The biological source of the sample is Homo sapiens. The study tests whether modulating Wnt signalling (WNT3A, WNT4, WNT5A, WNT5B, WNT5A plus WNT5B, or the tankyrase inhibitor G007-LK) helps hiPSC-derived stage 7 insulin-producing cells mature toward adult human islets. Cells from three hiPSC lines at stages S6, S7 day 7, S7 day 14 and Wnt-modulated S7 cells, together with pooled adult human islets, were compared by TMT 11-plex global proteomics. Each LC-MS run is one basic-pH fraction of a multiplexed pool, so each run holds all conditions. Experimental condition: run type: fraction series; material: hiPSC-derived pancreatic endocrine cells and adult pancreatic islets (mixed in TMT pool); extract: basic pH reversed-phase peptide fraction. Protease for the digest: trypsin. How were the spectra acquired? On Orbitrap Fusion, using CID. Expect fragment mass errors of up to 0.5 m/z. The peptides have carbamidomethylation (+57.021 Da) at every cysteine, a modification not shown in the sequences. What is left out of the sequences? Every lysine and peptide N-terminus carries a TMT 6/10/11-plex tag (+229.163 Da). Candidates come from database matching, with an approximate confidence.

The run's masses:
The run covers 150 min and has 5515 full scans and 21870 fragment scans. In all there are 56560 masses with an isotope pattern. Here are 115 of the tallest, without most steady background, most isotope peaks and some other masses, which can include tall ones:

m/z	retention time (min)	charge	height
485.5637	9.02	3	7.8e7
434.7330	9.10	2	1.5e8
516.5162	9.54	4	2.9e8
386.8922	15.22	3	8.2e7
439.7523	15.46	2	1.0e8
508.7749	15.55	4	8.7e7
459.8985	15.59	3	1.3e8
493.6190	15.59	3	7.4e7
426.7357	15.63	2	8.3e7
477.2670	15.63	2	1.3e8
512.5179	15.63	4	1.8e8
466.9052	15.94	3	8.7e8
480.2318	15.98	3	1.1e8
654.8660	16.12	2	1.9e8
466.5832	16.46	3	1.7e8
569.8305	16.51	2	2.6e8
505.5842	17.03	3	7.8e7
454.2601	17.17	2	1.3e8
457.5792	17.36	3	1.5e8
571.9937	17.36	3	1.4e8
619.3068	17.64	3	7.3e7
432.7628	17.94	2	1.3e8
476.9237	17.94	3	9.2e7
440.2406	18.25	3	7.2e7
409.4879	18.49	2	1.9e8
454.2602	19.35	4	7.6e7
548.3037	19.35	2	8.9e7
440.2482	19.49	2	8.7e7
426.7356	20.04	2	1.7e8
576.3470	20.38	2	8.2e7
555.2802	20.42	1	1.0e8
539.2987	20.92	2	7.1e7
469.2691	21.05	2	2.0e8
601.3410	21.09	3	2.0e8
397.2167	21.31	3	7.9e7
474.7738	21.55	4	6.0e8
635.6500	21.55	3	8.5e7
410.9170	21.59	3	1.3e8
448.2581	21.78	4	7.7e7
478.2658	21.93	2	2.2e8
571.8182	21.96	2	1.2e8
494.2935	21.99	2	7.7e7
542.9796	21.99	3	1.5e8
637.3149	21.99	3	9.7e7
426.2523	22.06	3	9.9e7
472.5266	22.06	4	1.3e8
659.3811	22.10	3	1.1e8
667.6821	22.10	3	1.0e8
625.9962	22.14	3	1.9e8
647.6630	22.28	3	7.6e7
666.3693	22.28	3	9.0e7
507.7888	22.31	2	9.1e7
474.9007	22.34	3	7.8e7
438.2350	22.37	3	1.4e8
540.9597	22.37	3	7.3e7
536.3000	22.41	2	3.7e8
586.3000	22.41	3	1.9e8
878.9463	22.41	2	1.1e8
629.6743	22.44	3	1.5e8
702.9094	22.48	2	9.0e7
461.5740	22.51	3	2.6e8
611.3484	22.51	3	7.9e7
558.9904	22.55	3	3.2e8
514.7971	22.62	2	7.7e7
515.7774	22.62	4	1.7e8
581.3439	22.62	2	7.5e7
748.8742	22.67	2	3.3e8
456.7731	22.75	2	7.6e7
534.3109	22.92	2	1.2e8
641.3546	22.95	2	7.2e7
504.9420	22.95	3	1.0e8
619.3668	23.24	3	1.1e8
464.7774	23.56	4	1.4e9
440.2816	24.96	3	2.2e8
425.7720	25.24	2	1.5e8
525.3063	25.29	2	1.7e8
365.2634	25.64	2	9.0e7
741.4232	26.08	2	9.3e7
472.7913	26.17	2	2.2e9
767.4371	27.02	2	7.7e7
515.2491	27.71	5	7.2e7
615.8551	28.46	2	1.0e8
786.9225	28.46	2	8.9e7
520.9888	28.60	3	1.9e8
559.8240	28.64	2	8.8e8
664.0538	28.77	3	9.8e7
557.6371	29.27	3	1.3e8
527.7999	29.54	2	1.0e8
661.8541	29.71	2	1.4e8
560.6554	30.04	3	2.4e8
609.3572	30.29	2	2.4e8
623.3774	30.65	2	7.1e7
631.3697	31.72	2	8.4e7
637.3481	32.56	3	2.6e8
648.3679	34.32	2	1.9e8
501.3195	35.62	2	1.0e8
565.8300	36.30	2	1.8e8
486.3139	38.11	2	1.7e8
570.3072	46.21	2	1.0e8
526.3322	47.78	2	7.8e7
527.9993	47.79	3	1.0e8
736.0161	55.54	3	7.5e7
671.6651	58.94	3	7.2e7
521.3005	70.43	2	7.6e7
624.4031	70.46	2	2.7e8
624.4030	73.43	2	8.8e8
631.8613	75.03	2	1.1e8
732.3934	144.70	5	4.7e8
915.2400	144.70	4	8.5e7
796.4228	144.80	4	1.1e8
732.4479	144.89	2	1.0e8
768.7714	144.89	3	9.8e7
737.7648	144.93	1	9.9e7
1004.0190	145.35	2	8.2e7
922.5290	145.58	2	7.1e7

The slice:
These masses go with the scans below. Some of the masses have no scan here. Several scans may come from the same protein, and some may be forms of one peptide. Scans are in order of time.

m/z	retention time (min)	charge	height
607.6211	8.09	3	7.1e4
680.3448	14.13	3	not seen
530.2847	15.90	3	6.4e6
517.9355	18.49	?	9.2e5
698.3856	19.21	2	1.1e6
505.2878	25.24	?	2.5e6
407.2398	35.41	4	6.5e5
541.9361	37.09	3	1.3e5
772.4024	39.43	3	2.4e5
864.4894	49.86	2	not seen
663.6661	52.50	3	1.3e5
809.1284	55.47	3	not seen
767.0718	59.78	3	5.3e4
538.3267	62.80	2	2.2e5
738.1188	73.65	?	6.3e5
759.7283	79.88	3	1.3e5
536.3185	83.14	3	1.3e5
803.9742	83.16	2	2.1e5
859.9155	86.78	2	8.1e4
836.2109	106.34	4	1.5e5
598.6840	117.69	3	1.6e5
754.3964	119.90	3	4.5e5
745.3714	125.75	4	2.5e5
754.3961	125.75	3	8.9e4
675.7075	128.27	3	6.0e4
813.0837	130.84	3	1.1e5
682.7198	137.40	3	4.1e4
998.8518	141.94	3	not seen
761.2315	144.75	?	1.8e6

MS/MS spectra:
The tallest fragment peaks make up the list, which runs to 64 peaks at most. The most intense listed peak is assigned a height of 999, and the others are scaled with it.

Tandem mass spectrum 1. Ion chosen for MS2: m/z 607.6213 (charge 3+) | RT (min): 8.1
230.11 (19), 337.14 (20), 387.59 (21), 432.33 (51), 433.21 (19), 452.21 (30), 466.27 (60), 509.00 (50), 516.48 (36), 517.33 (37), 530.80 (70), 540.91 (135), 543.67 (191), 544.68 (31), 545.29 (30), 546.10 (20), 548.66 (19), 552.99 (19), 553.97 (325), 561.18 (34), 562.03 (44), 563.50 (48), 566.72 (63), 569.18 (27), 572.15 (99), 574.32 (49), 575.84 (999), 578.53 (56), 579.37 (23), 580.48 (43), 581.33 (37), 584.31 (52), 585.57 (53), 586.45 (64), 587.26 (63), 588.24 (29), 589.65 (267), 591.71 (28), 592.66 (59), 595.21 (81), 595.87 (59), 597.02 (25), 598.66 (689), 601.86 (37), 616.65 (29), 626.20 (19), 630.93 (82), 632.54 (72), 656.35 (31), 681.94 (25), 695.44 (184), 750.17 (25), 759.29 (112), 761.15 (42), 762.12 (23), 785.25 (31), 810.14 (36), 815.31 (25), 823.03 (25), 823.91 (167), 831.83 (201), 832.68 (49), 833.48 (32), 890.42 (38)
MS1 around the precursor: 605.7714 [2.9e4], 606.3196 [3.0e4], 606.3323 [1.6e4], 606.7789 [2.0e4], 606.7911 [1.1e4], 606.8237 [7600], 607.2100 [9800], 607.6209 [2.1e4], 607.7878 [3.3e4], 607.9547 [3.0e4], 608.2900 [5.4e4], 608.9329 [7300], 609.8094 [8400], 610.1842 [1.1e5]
Fragment matches: 432.33 is y3 +QER, 561.18 is y4 +E, 890.42 is y7 +EEA, 517.33 is b3 +ESA, 595.21 is b8^2+, 630.93 is b9^2+ +A, 695.44 is b10^2+ +E, 759.29 is b11^2+ +Q, 823.91 is b12^2+ +E, 433.21 is y3 13C
Suggested sequence: ESAREEEEAEQER [confident, 99%]

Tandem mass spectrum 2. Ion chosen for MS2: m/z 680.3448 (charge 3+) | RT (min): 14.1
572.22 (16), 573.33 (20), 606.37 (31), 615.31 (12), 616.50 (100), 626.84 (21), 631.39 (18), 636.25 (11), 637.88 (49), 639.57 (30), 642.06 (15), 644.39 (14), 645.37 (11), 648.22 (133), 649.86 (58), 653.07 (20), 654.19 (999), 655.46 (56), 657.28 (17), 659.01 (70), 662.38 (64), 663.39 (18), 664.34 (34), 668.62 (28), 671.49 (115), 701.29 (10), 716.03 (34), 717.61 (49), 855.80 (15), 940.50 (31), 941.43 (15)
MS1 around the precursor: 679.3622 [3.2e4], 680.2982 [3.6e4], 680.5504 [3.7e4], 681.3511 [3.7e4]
Fragment matches: -
Suggested sequence: unassigned

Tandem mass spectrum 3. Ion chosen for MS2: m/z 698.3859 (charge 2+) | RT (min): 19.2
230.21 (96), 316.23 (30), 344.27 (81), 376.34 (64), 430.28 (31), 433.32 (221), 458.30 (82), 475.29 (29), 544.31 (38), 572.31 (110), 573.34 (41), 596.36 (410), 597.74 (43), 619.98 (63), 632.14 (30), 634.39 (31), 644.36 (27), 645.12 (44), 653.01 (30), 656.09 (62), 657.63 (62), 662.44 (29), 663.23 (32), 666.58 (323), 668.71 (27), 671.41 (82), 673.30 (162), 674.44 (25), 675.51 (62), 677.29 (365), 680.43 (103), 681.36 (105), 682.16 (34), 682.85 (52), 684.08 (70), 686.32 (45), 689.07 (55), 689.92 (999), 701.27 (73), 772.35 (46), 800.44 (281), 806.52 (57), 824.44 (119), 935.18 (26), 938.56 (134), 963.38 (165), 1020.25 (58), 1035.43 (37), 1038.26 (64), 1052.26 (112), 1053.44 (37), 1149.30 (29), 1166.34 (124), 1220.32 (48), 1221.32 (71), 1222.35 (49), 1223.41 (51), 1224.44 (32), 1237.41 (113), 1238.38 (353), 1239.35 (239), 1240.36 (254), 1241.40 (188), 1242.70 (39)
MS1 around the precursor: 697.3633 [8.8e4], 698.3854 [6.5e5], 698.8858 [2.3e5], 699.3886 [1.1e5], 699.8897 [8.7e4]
Fragment matches: 376.34 is y1 +K, 433.32 is y2 +G, 596.36 is y3 +Y, 824.44 is y5 +EV, 938.56 is y6 +N, 344.27 is b1 +N, 458.30 is b2 +N, 572.31 is b3 +N, 701.27 is b4 +E, 800.44 is b5 +V, 963.38 is b6 +Y, 806.52 is y5-H2O, 316.23 is a1, 430.28 is a2, 544.31 is a3, 573.34 is b3 13C
Suggested sequence: NNNEVYGK [confident, 99%]

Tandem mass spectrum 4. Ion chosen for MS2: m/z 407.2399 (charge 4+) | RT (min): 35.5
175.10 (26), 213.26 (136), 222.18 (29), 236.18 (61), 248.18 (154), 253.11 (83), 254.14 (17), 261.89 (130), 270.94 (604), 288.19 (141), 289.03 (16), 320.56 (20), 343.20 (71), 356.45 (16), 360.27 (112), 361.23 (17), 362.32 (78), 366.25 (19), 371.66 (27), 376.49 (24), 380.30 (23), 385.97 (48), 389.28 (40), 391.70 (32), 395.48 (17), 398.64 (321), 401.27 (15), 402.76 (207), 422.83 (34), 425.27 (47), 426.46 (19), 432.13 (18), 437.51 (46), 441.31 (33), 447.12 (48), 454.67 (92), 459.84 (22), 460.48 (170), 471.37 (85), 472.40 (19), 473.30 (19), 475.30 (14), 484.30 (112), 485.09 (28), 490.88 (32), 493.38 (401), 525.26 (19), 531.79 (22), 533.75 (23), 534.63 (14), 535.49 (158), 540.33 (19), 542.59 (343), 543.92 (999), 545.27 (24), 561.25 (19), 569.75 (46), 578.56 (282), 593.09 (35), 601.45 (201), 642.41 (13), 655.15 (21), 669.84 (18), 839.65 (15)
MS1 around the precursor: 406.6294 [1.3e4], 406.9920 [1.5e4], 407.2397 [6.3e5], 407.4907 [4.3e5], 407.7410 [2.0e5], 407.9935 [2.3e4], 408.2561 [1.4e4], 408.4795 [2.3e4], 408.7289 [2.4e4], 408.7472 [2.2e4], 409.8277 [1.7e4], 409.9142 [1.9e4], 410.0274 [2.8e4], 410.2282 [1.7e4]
Fragment matches: -
Suggested sequence: none found

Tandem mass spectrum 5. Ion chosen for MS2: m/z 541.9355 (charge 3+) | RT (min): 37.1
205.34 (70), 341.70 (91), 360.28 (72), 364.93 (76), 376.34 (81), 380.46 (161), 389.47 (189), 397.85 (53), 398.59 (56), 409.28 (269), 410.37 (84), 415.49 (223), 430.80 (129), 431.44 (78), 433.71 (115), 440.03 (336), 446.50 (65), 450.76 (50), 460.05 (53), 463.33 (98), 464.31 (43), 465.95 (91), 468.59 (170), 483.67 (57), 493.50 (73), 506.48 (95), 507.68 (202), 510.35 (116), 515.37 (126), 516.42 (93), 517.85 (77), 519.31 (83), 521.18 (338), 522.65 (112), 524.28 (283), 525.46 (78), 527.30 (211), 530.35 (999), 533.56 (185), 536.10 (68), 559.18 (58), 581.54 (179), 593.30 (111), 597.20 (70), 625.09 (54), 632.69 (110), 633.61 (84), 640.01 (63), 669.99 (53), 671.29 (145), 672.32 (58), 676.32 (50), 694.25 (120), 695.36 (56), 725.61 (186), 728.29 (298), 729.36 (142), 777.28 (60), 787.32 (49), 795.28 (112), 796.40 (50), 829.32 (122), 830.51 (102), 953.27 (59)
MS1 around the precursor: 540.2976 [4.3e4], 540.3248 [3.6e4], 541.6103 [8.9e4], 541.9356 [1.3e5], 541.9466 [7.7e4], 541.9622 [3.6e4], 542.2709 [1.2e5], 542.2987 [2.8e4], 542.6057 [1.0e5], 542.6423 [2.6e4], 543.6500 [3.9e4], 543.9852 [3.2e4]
Fragment matches: 409.28 is y3 +PHR, 524.28 is y4 +D, 671.29 is y5 +F, 728.29 is y6 +G, 364.93 is y6^2+, 829.32 is y7 +T, 415.49 is y7^2+, 465.95 is y8^2+ +T, 593.30 is b3 +SFE, 694.25 is b4 +T, 795.28 is b5 +T, 953.27 is b7 +TG, 725.61 is b11^2+, 676.32 is b4-H2O, 777.28 is b5-H2O, 440.03 is b6-H2O^2+, 536.10 is precursor-H2O^3+, 410.37 is y3 13C, 525.46 is y4 13C, 672.32 is y5 13C, 695.36 is b4 13C, 729.36 is y6 13C, 796.40 is b5 13C
Suggested sequence: SFETTTGFDPHR [confident, 99%]

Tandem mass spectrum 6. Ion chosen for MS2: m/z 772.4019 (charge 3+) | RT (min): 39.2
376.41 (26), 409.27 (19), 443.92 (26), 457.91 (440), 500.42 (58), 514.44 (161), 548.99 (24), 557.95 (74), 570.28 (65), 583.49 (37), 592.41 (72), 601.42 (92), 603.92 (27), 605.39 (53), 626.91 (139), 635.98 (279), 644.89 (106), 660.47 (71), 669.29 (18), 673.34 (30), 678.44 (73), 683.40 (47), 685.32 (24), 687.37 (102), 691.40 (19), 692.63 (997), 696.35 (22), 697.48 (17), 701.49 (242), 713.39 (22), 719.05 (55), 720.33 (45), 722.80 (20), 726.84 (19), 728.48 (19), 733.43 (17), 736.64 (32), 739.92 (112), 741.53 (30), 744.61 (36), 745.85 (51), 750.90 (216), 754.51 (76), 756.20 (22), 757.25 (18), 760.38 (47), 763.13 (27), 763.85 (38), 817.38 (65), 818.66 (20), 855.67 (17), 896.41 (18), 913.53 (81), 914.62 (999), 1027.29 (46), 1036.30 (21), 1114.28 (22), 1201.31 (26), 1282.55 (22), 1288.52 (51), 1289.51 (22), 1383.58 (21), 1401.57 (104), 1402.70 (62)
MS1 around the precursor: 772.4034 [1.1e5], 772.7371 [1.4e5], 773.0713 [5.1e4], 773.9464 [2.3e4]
Fragment matches: 376.41 is y1 +K, 605.39 is y3 +TQ, 720.33 is y4 +D, 817.38 is y5 +P, 914.62 is y6 +P, 457.91 is b6^2+ or y6^2+, 514.44 is b7^2+ or y7^2+, 601.42 is b9^2+ or y9^2+, 635.98 is b10-H2O^2+ or y10-H2O^2+, 644.89 is b10^2+ or y10^2+, 692.63 is b11-H2O^2+ or y11-H2O^2+, 701.49 is b11^2+ or y11^2+, 1401.57 is b11 or y11
Suggested sequence: EPSSM[Oxidation]HISSSLPPDTQK [confident, 99%]

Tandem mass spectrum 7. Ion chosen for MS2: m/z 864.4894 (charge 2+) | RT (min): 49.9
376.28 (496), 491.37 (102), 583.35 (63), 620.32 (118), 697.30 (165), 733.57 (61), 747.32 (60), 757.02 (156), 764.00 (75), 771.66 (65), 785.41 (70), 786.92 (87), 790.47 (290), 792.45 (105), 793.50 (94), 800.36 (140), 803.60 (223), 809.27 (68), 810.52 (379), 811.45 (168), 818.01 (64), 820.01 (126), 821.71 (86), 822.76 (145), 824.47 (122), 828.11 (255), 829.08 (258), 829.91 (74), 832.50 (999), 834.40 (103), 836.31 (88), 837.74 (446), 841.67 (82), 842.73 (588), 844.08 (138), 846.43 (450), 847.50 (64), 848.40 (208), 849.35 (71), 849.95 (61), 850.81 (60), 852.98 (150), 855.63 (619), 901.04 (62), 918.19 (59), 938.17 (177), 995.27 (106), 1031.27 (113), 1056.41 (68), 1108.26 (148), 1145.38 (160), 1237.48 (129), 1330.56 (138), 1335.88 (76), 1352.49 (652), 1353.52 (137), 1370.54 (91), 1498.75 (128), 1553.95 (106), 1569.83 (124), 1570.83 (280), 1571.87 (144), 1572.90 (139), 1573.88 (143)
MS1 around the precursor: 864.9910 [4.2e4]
Fragment matches: 376.28 is y1 +K, 491.37 is y2 +D, 620.32 is y3 +E, 790.47 is y5 +GI, 918.19 is y6 +Q, 1031.27 is y7 +L, 1145.38 is y8 +N, 1330.56 is y10 +GQ, 583.35 is b4, 697.30 is b5 +N, 810.52 is b6 +L, 938.17 is b7 +Q, 995.27 is b8 +G, 1108.26 is b9 +I, 1237.48 is b10 +E, 1352.49 is b11 +D, 792.45 is b6-H2O, 855.63 is precursor-H2O^2+, 811.45 is b6 13C, 1353.52 is b11 13C
Suggested sequence: PAGQNLQGIEDK [confident, 99%]

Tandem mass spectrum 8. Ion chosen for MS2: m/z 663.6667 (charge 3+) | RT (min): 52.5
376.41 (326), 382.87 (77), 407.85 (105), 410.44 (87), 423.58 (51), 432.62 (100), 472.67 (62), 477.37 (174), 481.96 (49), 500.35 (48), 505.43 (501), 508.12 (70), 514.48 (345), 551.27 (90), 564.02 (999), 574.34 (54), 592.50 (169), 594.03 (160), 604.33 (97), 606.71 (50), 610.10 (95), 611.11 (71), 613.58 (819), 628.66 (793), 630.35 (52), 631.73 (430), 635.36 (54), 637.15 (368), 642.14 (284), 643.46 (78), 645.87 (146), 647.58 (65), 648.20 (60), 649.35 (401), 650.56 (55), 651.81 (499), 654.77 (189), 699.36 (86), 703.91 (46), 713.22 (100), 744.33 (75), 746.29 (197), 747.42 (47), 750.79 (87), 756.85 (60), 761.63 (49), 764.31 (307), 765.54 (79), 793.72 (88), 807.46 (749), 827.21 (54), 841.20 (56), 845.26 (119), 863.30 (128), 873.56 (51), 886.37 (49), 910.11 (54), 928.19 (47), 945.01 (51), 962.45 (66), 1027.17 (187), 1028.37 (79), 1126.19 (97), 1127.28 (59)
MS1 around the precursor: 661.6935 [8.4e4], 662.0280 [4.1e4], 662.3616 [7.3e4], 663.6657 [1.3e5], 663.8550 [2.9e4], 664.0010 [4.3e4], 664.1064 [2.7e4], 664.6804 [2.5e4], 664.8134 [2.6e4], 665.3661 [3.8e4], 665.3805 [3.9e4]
Fragment matches: 376.41 is y1 +K, 477.37 is y2 +T, 592.50 is y3 +D, 649.35 is y4 +G, 764.31 is y5 +D, 382.87 is y5^2+, 863.30 is y6 +V, 962.45 is y7 +V, 481.96 is y7^2+, 654.77 is y10^2+ +CSV, 610.10 is b3 +GCY, 841.20 is b5 +AC, 514.48 is b7^2+ +SV, 564.02 is b8^2+ +V, 613.58 is b9^2+ +V, 699.36 is b11^2+ +DG, 756.85 is b12^2+ +D, 807.46 is b13^2+ +T, 574.34 is y3-H2O, 746.29 is y5-H2O, 645.87 is y10-H2O^2+, 505.43 is b7-H2O^2+, 604.33 is b9-H2O^2+
Suggested sequence: GCYACSVVVDGDTK [confident, 99%]

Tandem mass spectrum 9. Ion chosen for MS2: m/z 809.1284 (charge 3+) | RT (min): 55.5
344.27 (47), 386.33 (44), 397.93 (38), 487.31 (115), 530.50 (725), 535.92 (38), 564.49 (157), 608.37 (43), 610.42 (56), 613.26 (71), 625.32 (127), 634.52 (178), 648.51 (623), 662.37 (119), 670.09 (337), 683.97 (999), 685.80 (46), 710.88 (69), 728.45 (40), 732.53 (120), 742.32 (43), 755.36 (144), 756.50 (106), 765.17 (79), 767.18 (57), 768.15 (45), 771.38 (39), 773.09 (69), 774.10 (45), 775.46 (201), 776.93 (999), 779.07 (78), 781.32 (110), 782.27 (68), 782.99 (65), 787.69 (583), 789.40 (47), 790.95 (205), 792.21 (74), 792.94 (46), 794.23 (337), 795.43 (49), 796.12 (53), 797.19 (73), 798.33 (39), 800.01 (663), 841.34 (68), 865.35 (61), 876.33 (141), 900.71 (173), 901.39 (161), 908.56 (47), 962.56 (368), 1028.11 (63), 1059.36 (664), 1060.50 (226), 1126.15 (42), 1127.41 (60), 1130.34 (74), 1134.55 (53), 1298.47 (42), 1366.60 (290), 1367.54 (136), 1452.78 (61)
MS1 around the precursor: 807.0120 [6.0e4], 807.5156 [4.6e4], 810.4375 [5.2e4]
Fragment matches: 794.23 is y8, 865.35 is y9 +A, 962.56 is y10 +P, 1059.36 is y11 +P, 530.50 is y11^2+, 1130.34 is y12 +A, 1298.47 is y14 +PA, 1452.78 is y16 +PG, 775.46 is y17^2+ +P, 900.71 is y20^2+ +PPG, 625.32 is b4, 876.33 is b7 +PPG, 487.31 is b8^2+ +P, 1127.41 is b10 +PG, 564.49 is b10^2+, 648.51 is b12^2+ +PA, 1366.60 is b13 +A, 683.97 is b13^2+, 732.53 is b14^2+ +P, 781.32 is b15^2+ +P, 908.56 is b18^2+ +APS, 1028.11 is b21^2+ +PAA, 1126.15 is b23^2+ +PV, 1060.50 is y11 13C, 1367.54 is b13 13C
Suggested sequence: RPAAPPGPPGPAAPPAPSPAAPVR [confident, 99%]

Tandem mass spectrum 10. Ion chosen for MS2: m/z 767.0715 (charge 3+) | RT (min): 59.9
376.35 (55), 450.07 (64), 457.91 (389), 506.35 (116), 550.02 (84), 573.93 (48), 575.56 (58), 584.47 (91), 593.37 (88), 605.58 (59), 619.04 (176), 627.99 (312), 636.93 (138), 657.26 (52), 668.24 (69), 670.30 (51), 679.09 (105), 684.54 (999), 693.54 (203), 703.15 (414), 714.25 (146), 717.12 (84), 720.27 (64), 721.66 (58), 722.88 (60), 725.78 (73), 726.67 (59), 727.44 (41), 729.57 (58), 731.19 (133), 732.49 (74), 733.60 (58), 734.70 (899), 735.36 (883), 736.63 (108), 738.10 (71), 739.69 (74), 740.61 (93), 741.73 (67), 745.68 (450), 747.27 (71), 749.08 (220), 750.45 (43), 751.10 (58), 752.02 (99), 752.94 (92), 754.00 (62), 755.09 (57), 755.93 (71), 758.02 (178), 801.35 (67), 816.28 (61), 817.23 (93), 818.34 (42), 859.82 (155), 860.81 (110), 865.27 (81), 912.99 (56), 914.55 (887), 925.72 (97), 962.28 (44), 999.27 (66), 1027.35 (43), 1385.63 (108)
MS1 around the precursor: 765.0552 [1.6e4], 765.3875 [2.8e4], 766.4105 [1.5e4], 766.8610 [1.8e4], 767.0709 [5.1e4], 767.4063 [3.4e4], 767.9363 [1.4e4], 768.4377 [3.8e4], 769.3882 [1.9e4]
Relative to scan 6, this peptide measures about 15.99 Da lighter. Recurring here: scan 6's y1, y4, y5 and y6.
Fragment matches: 376.35 is y1 +K, 720.27 is y4 +DTQ, 817.23 is y5 +P, 914.55 is y6 +P, 457.91 is y6^2+, 506.35 is b7^2+, 550.02 is b8^2+ +S, 593.37 is b9^2+ +S, 636.93 is b10^2+ +S, 1385.63 is b11 +L, 693.54 is b11^2+, 584.47 is b9-H2O^2+, 627.99 is b10-H2O^2+, 684.54 is b11-H2O^2+, 818.34 is y5 13C
Suggested sequence: EPSSMHISSSLPPDTQK [confident, 99%]

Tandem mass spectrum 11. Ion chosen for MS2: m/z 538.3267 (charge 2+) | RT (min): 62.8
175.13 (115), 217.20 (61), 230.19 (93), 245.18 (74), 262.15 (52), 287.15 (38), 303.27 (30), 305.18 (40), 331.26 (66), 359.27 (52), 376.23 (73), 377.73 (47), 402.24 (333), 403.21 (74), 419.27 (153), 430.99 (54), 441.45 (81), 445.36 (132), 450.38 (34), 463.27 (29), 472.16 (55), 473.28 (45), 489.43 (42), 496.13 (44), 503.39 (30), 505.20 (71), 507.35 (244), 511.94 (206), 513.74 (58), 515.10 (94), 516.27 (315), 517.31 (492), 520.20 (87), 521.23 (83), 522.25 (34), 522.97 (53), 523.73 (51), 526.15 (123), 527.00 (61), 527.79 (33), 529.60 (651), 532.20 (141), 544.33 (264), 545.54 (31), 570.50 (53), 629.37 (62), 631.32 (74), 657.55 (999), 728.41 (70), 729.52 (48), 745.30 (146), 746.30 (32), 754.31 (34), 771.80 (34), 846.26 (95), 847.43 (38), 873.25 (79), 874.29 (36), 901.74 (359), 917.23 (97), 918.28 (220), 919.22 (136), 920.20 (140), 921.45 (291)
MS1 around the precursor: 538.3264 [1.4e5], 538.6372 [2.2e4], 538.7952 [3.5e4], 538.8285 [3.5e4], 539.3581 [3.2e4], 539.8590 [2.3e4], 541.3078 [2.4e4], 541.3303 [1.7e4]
Fragment matches: 175.13 is y1 +R, 419.27 is y3 +PF, 532.20 is y4 +L, 631.32 is y5 +V, 745.30 is y6 +N, 331.26 is b1 +T, 445.36 is b2 +N, 544.33 is b3 +V, 657.55 is b4 +L, 901.74 is b6 +PF, 305.18 is y2-NH3, 402.24 is y3-NH3, 728.41 is y6-NH3, 526.15 is b3-H2O, 303.27 is a1, 516.27 is a3, 529.60 is precursor-H2O^2+, 403.21 is y3-NH3 13C, 746.30 is y6 13C
Suggested sequence: TNVLPFR [confident, 99%]

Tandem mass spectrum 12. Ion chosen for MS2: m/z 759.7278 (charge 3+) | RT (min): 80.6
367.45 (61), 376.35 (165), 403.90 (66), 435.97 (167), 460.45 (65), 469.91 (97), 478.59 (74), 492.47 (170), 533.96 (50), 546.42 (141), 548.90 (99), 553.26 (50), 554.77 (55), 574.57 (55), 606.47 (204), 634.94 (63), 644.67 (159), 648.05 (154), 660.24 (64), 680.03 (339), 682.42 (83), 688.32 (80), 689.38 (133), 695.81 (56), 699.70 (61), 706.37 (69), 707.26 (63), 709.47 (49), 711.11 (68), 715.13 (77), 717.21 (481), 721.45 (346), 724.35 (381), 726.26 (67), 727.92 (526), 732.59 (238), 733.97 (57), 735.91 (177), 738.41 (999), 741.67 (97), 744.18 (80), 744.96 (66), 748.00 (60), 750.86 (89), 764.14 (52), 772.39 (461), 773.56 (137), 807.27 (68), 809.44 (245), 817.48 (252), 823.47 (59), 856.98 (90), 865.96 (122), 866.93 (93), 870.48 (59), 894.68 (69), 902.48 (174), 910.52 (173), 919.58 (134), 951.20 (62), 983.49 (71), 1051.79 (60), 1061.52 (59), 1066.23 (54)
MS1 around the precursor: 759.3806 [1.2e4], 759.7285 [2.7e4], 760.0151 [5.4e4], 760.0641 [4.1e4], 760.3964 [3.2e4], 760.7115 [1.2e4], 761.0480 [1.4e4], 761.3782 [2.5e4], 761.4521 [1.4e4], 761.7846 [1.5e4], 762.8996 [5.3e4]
Fragment matches: 376.35 is y1 +K, 546.42 is y3 +GI, 772.39 is y5 +PE, 648.05 is y9^2+, 870.48 is b6, 435.97 is b6^2+, 983.49 is b7 +I, 492.47 is b7^2+, 548.90 is b8^2+ +L, 606.47 is b9^2+ +D, 688.32 is b10^2+ +M[Dioxidation], 773.56 is y5 13C
Suggested sequence: AAVM[Oxidation]HDILDM[Dioxidation]MPEGIK [tentative, 45%]; or AAVM[Oxidation]HDILDMM[Dioxidation]PEGIK [tentative, 45%]
These differ only in where the modification sits.

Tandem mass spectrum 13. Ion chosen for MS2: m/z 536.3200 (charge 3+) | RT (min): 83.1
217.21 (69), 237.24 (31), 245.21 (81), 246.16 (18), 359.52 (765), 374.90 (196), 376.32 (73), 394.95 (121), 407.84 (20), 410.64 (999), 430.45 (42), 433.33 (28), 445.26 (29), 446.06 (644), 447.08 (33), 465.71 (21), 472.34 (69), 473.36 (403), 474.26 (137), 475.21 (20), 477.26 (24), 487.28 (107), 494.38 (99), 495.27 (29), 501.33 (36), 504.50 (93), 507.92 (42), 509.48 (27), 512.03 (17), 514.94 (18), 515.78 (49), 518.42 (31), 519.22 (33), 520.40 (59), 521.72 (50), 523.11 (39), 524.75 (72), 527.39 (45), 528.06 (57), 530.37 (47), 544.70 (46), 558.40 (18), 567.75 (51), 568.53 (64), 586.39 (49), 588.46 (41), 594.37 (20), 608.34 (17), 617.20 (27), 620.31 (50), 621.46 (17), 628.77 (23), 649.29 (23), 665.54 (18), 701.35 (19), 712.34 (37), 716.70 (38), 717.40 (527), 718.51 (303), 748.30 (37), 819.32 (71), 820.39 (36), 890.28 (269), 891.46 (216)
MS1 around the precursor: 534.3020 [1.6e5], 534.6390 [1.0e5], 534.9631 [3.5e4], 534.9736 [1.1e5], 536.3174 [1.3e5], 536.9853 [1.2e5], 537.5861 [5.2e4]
Fragment matches: 376.32 is y1 +K, 473.36 is y2 +P, 620.31 is y3 +F, 717.40 is y4 +P, 359.52 is y4^2+, 394.95 is y5^2+ +A, 430.45 is y6^2+ +A, 649.29 is b4, 748.30 is b5 +V, 374.90 is b5^2+, 819.32 is b6 +A, 410.64 is b6^2+, 890.28 is b7 +A, 446.06 is b7^2+, 494.38 is b8^2+ +P, 474.26 is y2 13C, 621.46 is y3 13C, 718.51 is y4 13C, 820.39 is b6 13C
Suggested sequence: AYQGVAAPFPK [fairly confident, 90%]

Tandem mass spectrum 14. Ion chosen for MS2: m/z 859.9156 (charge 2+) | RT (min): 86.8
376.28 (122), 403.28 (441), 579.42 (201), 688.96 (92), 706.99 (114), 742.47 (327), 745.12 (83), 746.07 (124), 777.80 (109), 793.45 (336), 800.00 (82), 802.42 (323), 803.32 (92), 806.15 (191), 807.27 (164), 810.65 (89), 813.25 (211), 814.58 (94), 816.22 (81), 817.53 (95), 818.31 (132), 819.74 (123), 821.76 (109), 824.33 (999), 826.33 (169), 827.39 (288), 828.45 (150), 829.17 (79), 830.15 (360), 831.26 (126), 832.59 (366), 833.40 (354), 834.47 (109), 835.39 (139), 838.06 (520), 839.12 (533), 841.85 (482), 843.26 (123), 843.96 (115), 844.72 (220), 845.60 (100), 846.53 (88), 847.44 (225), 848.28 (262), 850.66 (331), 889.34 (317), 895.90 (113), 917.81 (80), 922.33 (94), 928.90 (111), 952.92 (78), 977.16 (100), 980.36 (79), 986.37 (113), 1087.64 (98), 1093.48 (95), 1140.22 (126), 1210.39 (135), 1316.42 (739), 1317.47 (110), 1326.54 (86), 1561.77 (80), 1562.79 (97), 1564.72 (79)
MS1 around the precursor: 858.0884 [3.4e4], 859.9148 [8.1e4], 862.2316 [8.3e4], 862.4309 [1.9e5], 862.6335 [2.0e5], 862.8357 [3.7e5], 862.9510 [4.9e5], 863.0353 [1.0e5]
Fragment matches: 403.28 is y3 +LRD, 830.15 is y8, 1326.54 is y12, 579.42 is b3 +YGE, 742.47 is b4 +Y, 889.34 is b5 +F, 986.37 is b6 +P, 1316.42 is b10, 793.45 is b12^2+ +LR, 850.66 is precursor-H2O^2+, 831.26 is y8 13C, 1317.47 is b10 13C
Suggested sequence: YGEYFPGTGDLRD [confident, 99%]

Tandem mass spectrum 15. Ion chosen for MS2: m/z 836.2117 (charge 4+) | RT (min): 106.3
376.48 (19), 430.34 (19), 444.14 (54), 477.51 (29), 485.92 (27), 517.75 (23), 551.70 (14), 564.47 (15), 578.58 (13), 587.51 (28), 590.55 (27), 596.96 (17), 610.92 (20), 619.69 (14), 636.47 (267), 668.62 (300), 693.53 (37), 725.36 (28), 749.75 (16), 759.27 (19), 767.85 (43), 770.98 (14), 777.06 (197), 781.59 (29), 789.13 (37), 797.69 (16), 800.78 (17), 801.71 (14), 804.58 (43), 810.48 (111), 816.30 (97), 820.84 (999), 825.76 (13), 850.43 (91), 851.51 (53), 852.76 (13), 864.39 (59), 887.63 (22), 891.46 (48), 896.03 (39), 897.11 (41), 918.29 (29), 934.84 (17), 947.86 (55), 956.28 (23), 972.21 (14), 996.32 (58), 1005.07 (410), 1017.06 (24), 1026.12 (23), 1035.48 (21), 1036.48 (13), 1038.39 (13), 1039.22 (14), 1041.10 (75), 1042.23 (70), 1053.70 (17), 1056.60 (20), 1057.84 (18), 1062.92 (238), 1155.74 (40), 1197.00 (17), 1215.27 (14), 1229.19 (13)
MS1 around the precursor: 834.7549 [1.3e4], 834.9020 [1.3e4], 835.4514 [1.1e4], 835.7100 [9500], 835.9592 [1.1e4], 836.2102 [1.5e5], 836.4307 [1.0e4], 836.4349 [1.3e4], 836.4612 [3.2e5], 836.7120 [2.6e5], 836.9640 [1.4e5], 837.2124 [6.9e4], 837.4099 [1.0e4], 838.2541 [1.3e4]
Fragment matches: 477.51 is y2 +TK, 590.55 is y3 +I, 850.43 is y5 +PY, 668.62 is y7^2+ +KQ, 947.86 is y12^2+, 1005.07 is y13^2+ +N[Deamidated], 587.51 is b1 +K, 781.59 is b9^2+, 896.03 is b11^2+ +ND, 851.51 is y5 13C
Suggested sequence: KLGEM[Oxidation]WNN[Deamidated]LNDSEKQPYITK [doubtful, 20%]; or KLGEM[Oxidation]WNNLN[Deamidated]DSEKQPYITK [doubtful, 15%]; or KLGEM[Oxidation]WNNLNDSEKQ[Deamidated]PYITK [doubtful, 5%]; or KLGEM[Oxidation]WN[Deamidated]NLNDSEKQPYITK [doubtful, 5%]
These differ only in where the modification sits.

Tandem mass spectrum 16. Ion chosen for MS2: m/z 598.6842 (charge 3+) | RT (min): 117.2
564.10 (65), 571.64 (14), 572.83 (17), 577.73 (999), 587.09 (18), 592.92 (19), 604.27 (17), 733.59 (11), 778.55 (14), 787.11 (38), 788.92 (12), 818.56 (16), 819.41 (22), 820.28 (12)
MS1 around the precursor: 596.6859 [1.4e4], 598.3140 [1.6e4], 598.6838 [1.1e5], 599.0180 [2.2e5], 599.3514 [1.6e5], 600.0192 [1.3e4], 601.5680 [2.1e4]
Fragment matches: -
Suggested sequence: VCDLIM[Oxidation]TAIKR [tentative, 60%]

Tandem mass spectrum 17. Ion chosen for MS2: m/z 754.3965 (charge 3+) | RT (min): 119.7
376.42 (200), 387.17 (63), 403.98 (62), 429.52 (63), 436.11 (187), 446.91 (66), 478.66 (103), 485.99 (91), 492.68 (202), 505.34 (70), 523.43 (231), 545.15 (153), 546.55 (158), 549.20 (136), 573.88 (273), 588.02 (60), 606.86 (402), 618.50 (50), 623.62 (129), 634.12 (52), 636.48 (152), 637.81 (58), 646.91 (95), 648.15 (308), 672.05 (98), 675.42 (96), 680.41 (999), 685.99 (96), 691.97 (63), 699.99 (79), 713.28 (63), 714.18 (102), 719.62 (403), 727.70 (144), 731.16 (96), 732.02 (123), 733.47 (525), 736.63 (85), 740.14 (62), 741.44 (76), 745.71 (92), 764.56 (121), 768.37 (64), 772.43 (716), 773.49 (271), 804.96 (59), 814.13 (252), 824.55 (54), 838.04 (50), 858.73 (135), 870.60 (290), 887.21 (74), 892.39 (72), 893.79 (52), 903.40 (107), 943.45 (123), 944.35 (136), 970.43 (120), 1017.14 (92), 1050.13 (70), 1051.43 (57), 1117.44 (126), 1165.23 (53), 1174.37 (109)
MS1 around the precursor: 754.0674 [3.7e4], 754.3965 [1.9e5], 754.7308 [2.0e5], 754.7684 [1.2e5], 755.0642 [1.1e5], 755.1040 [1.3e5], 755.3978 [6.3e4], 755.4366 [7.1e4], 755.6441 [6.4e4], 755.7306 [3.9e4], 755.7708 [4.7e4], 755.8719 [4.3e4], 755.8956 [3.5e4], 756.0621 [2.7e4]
Fragment matches: 376.42 is y1 +K, 546.55 is y3 +GI, 675.42 is y4 +E, 772.43 is y5 +P, 618.50 is b4, 870.60 is b6 +HD, 436.11 is b6^2+, 492.68 is b7^2+ +I, 549.20 is b8^2+ +L, 672.05 is b10^2+ +DM, 745.71 is b11^2+ +M[Oxidation], 858.73 is b13^2+ +PE, 943.45 is b15^2+ +GI, 736.63 is b11-H2O^2+, 773.49 is y5 13C
Suggested sequence: AAVM[Oxidation]HDILDMM[Oxidation]PEGIK [tentative, 50%]; or AAVM[Oxidation]HDILDM[Oxidation]MPEGIK [tentative, 45%]
These differ only in where the modification sits.

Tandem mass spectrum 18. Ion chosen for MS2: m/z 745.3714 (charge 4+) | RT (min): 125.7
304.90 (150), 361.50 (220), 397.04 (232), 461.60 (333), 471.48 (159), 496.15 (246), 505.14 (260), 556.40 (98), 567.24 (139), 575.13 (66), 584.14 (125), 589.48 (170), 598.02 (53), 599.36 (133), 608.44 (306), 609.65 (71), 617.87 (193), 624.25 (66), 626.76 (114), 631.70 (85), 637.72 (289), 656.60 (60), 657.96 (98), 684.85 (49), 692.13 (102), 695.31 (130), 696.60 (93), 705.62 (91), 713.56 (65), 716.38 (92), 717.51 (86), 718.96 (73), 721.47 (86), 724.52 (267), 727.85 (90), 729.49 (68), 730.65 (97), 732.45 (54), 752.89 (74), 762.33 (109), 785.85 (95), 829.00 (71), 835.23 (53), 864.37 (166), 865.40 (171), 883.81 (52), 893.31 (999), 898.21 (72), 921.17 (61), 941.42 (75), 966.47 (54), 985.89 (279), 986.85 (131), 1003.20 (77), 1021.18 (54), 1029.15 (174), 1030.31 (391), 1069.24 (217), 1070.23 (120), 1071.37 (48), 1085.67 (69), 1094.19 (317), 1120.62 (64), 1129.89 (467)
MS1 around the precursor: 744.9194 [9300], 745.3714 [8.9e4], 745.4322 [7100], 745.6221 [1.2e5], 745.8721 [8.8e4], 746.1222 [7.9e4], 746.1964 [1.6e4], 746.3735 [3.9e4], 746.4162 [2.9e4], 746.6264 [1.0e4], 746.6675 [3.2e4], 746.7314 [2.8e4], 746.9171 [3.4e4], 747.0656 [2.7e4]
Fragment matches: 624.25 is y4, 695.31 is y5 +A, 865.40 is y7 +GL, 864.37 is y13^2+, 893.31 is y14^2+ +G, 985.89 is y15^2+ +W, 1094.19 is y17^2+ +ES, 1129.89 is y18^2+ +A, 471.48 is b2 +LQ, 608.44 is b3 +H, 304.90 is b3^2+, 721.47 is b4 +L, 361.50 is b4^2+, 397.04 is b5^2+ +A, 461.60 is b6^2+ +E, 598.02 is b8^2+ +SW, 898.21 is b12^2+, 599.36 is b12^3+, 637.72 is b13^3+ +N[Deamidated], 705.62 is b15^3+ +GF, 762.33 is b17^3+ +GL, 1120.62 is y18-H2O^2+
Suggested sequence: LQHLAESWGGKEN[Deamidated]GFGLAECCR [fairly confident, 90%]

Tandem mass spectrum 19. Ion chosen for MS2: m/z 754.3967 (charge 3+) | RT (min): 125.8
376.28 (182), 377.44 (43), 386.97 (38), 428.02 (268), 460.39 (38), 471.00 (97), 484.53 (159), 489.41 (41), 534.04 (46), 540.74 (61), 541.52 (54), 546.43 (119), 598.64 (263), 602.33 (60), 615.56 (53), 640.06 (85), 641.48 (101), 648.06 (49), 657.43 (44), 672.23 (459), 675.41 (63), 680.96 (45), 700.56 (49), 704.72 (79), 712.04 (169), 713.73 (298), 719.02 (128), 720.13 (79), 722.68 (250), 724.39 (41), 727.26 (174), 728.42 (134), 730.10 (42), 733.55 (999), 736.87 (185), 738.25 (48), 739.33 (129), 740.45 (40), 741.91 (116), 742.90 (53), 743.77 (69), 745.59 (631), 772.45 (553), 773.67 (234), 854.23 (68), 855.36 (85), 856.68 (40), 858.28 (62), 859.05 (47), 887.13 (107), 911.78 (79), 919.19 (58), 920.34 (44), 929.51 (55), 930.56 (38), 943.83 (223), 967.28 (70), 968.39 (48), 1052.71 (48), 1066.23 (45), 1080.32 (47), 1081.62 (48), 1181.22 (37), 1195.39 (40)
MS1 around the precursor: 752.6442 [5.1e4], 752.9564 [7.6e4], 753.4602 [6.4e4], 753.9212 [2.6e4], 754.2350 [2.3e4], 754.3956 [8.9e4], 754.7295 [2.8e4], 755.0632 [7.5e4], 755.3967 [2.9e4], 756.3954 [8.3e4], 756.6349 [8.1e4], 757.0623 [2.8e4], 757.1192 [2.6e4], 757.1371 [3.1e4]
Fragment matches: 376.28 is y1 +K, 489.41 is y2 +I, 546.43 is y3 +G, 675.41 is y4 +E, 772.45 is y5 +P, 648.06 is y9^2+, 602.33 is b4, 739.33 is b5 +H, 428.02 is b6^2+ +D, 484.53 is b7^2+ +I, 540.74 is b8^2+ +L, 598.64 is b9^2+ +D, 672.23 is b10^2+ +M[Oxidation], 745.59 is b11^2+ +M[Oxidation], 943.83 is b15^2+, 657.43 is y4-H2O, 887.13 is b14^2+ or y13-H2O^2+, 377.44 is y1 13C, 740.45 is b5 13C
Suggested sequence: AAVMHDILDM[Oxidation]M[Oxidation]PEGIK [confident, 99%]

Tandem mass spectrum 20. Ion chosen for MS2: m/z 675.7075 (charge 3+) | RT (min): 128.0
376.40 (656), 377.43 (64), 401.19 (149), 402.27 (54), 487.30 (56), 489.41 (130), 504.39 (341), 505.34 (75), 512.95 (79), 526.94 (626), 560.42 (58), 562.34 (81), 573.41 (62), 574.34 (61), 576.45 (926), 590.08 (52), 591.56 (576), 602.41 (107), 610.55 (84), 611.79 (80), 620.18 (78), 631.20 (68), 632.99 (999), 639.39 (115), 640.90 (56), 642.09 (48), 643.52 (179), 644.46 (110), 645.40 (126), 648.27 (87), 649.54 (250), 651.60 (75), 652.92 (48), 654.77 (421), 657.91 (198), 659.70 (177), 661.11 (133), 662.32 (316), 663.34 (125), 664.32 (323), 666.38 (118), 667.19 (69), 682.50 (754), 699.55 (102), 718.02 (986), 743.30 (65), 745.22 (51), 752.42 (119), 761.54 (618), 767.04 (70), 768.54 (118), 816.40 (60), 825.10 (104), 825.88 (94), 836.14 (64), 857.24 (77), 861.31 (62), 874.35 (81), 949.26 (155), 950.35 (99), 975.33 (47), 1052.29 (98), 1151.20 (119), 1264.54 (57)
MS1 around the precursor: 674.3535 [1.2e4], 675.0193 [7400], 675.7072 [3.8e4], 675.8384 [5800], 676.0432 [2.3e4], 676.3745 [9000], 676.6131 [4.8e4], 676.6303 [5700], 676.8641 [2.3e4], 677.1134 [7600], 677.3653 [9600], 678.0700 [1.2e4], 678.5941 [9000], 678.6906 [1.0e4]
Fragment matches: 376.40 is y1 +K, 504.39 is y2 +Q, 591.56 is y3 +S, 662.32 is y4 +A, 761.54 is y5 +V, 825.10 is y13^2+, 639.39 is b3 +FDM[Oxidation], 526.94 is b7^2+, 576.45 is b8^2+ +V, 1264.54 is b9 +I, 632.99 is b9^2+, 682.50 is b10^2+ +V, 718.02 is b11^2+ +A, 573.41 is y3-H2O, 645.40 is y4-NH3, 649.54 is y10-H2O^2+, 752.42 is b12-H2O^2+, 505.34 is y2 13C, 663.34 is y4 13C
Suggested sequence: FDM[Oxidation]AENVVIVASQK [confident, 99%]

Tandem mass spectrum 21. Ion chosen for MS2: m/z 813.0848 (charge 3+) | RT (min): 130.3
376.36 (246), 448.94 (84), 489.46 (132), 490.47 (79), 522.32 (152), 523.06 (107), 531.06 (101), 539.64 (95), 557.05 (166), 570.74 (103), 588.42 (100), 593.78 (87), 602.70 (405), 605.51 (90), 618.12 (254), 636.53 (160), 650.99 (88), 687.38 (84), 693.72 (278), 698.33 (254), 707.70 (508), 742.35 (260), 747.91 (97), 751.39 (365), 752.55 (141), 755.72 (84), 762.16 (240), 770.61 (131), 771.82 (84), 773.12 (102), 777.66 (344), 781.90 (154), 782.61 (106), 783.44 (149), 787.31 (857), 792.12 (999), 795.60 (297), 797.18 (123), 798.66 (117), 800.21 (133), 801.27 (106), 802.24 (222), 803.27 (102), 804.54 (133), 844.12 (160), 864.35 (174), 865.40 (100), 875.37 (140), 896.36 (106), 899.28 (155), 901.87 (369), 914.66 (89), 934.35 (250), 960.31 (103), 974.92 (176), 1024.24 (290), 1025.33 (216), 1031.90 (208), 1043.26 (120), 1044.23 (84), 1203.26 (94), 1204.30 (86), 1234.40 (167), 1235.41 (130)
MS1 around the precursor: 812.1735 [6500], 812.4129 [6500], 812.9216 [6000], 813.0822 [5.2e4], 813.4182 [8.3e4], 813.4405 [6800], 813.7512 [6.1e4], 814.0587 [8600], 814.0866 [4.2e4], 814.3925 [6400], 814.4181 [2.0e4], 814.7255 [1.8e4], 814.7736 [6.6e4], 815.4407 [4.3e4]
Fragment matches: 489.46 is y2 +LK, 751.39 is y4 +DM[Oxidation], 864.35 is y5 +L, 1234.40 is y8 +PIC, 783.44 is b5, 896.36 is b6 +L, 448.94 is b6^2+, 1043.26 is b7 +M[Oxidation], 522.32 is b7^2+, 602.70 is b8^2+ +C, 650.99 is b9^2+ +P, 787.31 is b11^2+ +IC, 844.12 is b12^2+ +L, 901.87 is b13^2+ +D, 974.92 is b14^2+ +M[Oxidation], 376.36 is y1 or y4^2+, 698.33 is b10-H2O^2+ or y9^2+, 707.70 is b10^2+ or y15^3+, 752.55 is y4 13C, 865.40 is y5 13C, 1044.23 is b7 13C, 1235.41 is y8 13C
Suggested sequence: SLHSELM[Oxidation]CPICLDM[Oxidation]LK [confident, 99%]

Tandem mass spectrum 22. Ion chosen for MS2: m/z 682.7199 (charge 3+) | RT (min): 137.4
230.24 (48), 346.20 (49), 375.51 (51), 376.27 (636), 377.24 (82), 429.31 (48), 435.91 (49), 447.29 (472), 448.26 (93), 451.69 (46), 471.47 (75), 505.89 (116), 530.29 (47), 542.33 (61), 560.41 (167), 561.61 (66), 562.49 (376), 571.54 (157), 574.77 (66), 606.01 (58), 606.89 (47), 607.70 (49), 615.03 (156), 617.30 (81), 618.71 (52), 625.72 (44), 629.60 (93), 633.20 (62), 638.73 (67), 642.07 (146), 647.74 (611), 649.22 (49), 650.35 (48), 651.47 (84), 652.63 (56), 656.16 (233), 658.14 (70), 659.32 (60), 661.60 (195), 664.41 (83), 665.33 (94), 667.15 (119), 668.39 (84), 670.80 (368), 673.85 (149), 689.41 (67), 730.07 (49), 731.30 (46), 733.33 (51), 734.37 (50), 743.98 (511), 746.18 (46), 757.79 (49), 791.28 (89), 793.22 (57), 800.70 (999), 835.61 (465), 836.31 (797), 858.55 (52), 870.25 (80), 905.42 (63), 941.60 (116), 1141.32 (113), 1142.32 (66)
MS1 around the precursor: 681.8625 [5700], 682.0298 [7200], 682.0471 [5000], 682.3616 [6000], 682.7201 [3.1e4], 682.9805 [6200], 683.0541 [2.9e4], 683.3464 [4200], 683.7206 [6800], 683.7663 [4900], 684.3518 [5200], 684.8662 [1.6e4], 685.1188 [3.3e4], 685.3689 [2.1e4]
Fragment matches: 376.27 is y1 +K, 447.29 is y2 +A, 560.41 is y3 +L, 689.41 is y4 +E, 905.42 is y6 +SE, 530.29 is b3 +DAN, 941.60 is b7, 471.47 is b7^2+, 571.54 is b9^2+ +SI, 615.03 is b10^2+ +S, 743.98 is b12^2+ +EE, 800.70 is b13^2+ +L, 836.31 is b14^2+ +A, 429.31 is y2-H2O, 505.89 is b8-H2O^2+, 562.49 is b9-H2O^2+, 377.24 is y1 13C, 448.26 is y2 13C
Suggested sequence: DANVQIASISEELAK [confident, 99%]

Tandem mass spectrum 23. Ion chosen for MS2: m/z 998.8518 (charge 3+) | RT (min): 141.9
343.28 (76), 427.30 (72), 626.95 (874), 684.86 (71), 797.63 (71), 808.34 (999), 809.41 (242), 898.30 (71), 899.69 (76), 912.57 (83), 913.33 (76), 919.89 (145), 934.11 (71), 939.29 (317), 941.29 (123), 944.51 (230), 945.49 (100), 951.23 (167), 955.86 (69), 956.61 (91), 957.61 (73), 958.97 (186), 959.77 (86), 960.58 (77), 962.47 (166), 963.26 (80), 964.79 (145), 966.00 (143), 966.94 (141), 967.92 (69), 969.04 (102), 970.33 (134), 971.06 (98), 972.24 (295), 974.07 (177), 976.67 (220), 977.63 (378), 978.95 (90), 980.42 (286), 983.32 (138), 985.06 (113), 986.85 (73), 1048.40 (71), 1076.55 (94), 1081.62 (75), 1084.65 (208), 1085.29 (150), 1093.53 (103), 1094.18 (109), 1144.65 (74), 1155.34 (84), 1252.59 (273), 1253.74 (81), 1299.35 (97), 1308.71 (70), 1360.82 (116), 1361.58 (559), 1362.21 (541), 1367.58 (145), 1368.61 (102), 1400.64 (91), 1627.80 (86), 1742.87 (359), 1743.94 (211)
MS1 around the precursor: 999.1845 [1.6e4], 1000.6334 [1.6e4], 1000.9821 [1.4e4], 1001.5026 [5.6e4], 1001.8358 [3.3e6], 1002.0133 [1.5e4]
Fragment matches: 808.34 is y7, 1252.59 is y11, 626.95 is y11^2+, 1367.58 is y12 +D, 941.29 is y17^2+, 970.33 is y18^2+ +G, 343.28 is b1 +L, 898.30 is b7, 1299.35 is b12, 1627.80 is b15 +SLQ, 1742.87 is b16 +D, 969.04 is b18^2+ +PP, 1094.18 is b20^2+ +SY, 1155.34 is y10 or y22-NH3^2+, 809.41 is y7 13C, 1253.74 is y11 13C, 1368.61 is y12 13C, 1743.94 is b16 13C
Suggested sequence: LPGDGQTSAGDASLQDPPSYPPVQVIR [fairly confident, 90%]

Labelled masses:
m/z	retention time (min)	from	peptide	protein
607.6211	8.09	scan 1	ESAREEEEAEQER	VGF
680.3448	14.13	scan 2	no label	-
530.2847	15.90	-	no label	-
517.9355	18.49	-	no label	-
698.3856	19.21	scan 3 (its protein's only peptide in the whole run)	NNNEVYGK	ADGRG6 (rests on one peptide)
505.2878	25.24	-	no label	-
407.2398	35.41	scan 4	no label	-
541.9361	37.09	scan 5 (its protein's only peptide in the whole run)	SFETTTGFDPHR	SMPD2 (rests on one peptide)
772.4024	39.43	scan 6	EPSSM[Oxidation]HISSSLPPDTQK	HUWE1
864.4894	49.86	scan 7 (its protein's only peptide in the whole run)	PAGQNLQGIEDK	PHIP (rests on one peptide)
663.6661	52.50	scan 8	GCYACSVVVDGDTK	PIK3R2
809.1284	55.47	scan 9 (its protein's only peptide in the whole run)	RPAAPPGPPGPAAPPAPSPAAPVR	ZFPM1 (rests on one peptide)
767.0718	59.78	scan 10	EPSSMHISSSLPPDTQK	HUWE1
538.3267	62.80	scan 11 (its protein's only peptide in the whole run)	TNVLPFR	POLR2M (rests on one peptide)
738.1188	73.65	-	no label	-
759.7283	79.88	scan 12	AAVM[Oxidation]HDILDM[Dioxidation]MPEGIK (site uncertain)	PRPF8
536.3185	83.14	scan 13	AYQGVAAPFPK	VGF
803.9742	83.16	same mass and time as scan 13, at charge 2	AYQGVAAPFPK	VGF
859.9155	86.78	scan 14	YGEYFPGTGDLRD	HDAC1 (or a close relative)
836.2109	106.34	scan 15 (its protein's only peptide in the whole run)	KLGEM[Oxidation]WNN[Deamidated]LNDSEKQPYITK (only a guess)	HMGB3, if the peptide is right (rests on one peptide)
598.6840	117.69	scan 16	VCDLIM[Oxidation]TAIKR (uncertain)	HUWE1, if the peptide is right
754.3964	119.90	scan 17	AAVM[Oxidation]HDILDMM[Oxidation]PEGIK (site uncertain)	PRPF8
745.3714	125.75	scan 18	LQHLAESWGGKEN[Deamidated]GFGLAECCR	HUWE1
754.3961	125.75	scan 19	AAVMHDILDM[Oxidation]M[Oxidation]PEGIK	PRPF8
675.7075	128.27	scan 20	FDM[Oxidation]AENVVIVASQK	HUWE1
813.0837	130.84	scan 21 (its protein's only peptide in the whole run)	SLHSELM[Oxidation]CPICLDM[Oxidation]LK	RING1 (or a close relative) (rests on one peptide)
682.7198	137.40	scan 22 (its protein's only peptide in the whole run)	DANVQIASISEELAK	TRAK1 (rests on one peptide)
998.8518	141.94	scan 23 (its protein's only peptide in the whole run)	LPGDGQTSAGDASLQDPPSYPPVQVIR	TMEM44 (rests on one peptide)
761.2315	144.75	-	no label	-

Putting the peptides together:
- Scans 1 and 13: 2 peptides of Neurosecretory protein VGF (VGF, O15240). These scans cover residues 268-278 and 359-371 of its 615 residues.
- Scans 6, 10, 18 and 20: 3 peptides of E3 ubiquitin-protein ligase HUWE1 (HUWE1, Q7Z6Z7). These scans cover residues 163-184, 3684-3697 and 3938-3954 of its 4374 residues. Scan 16 may belong here too.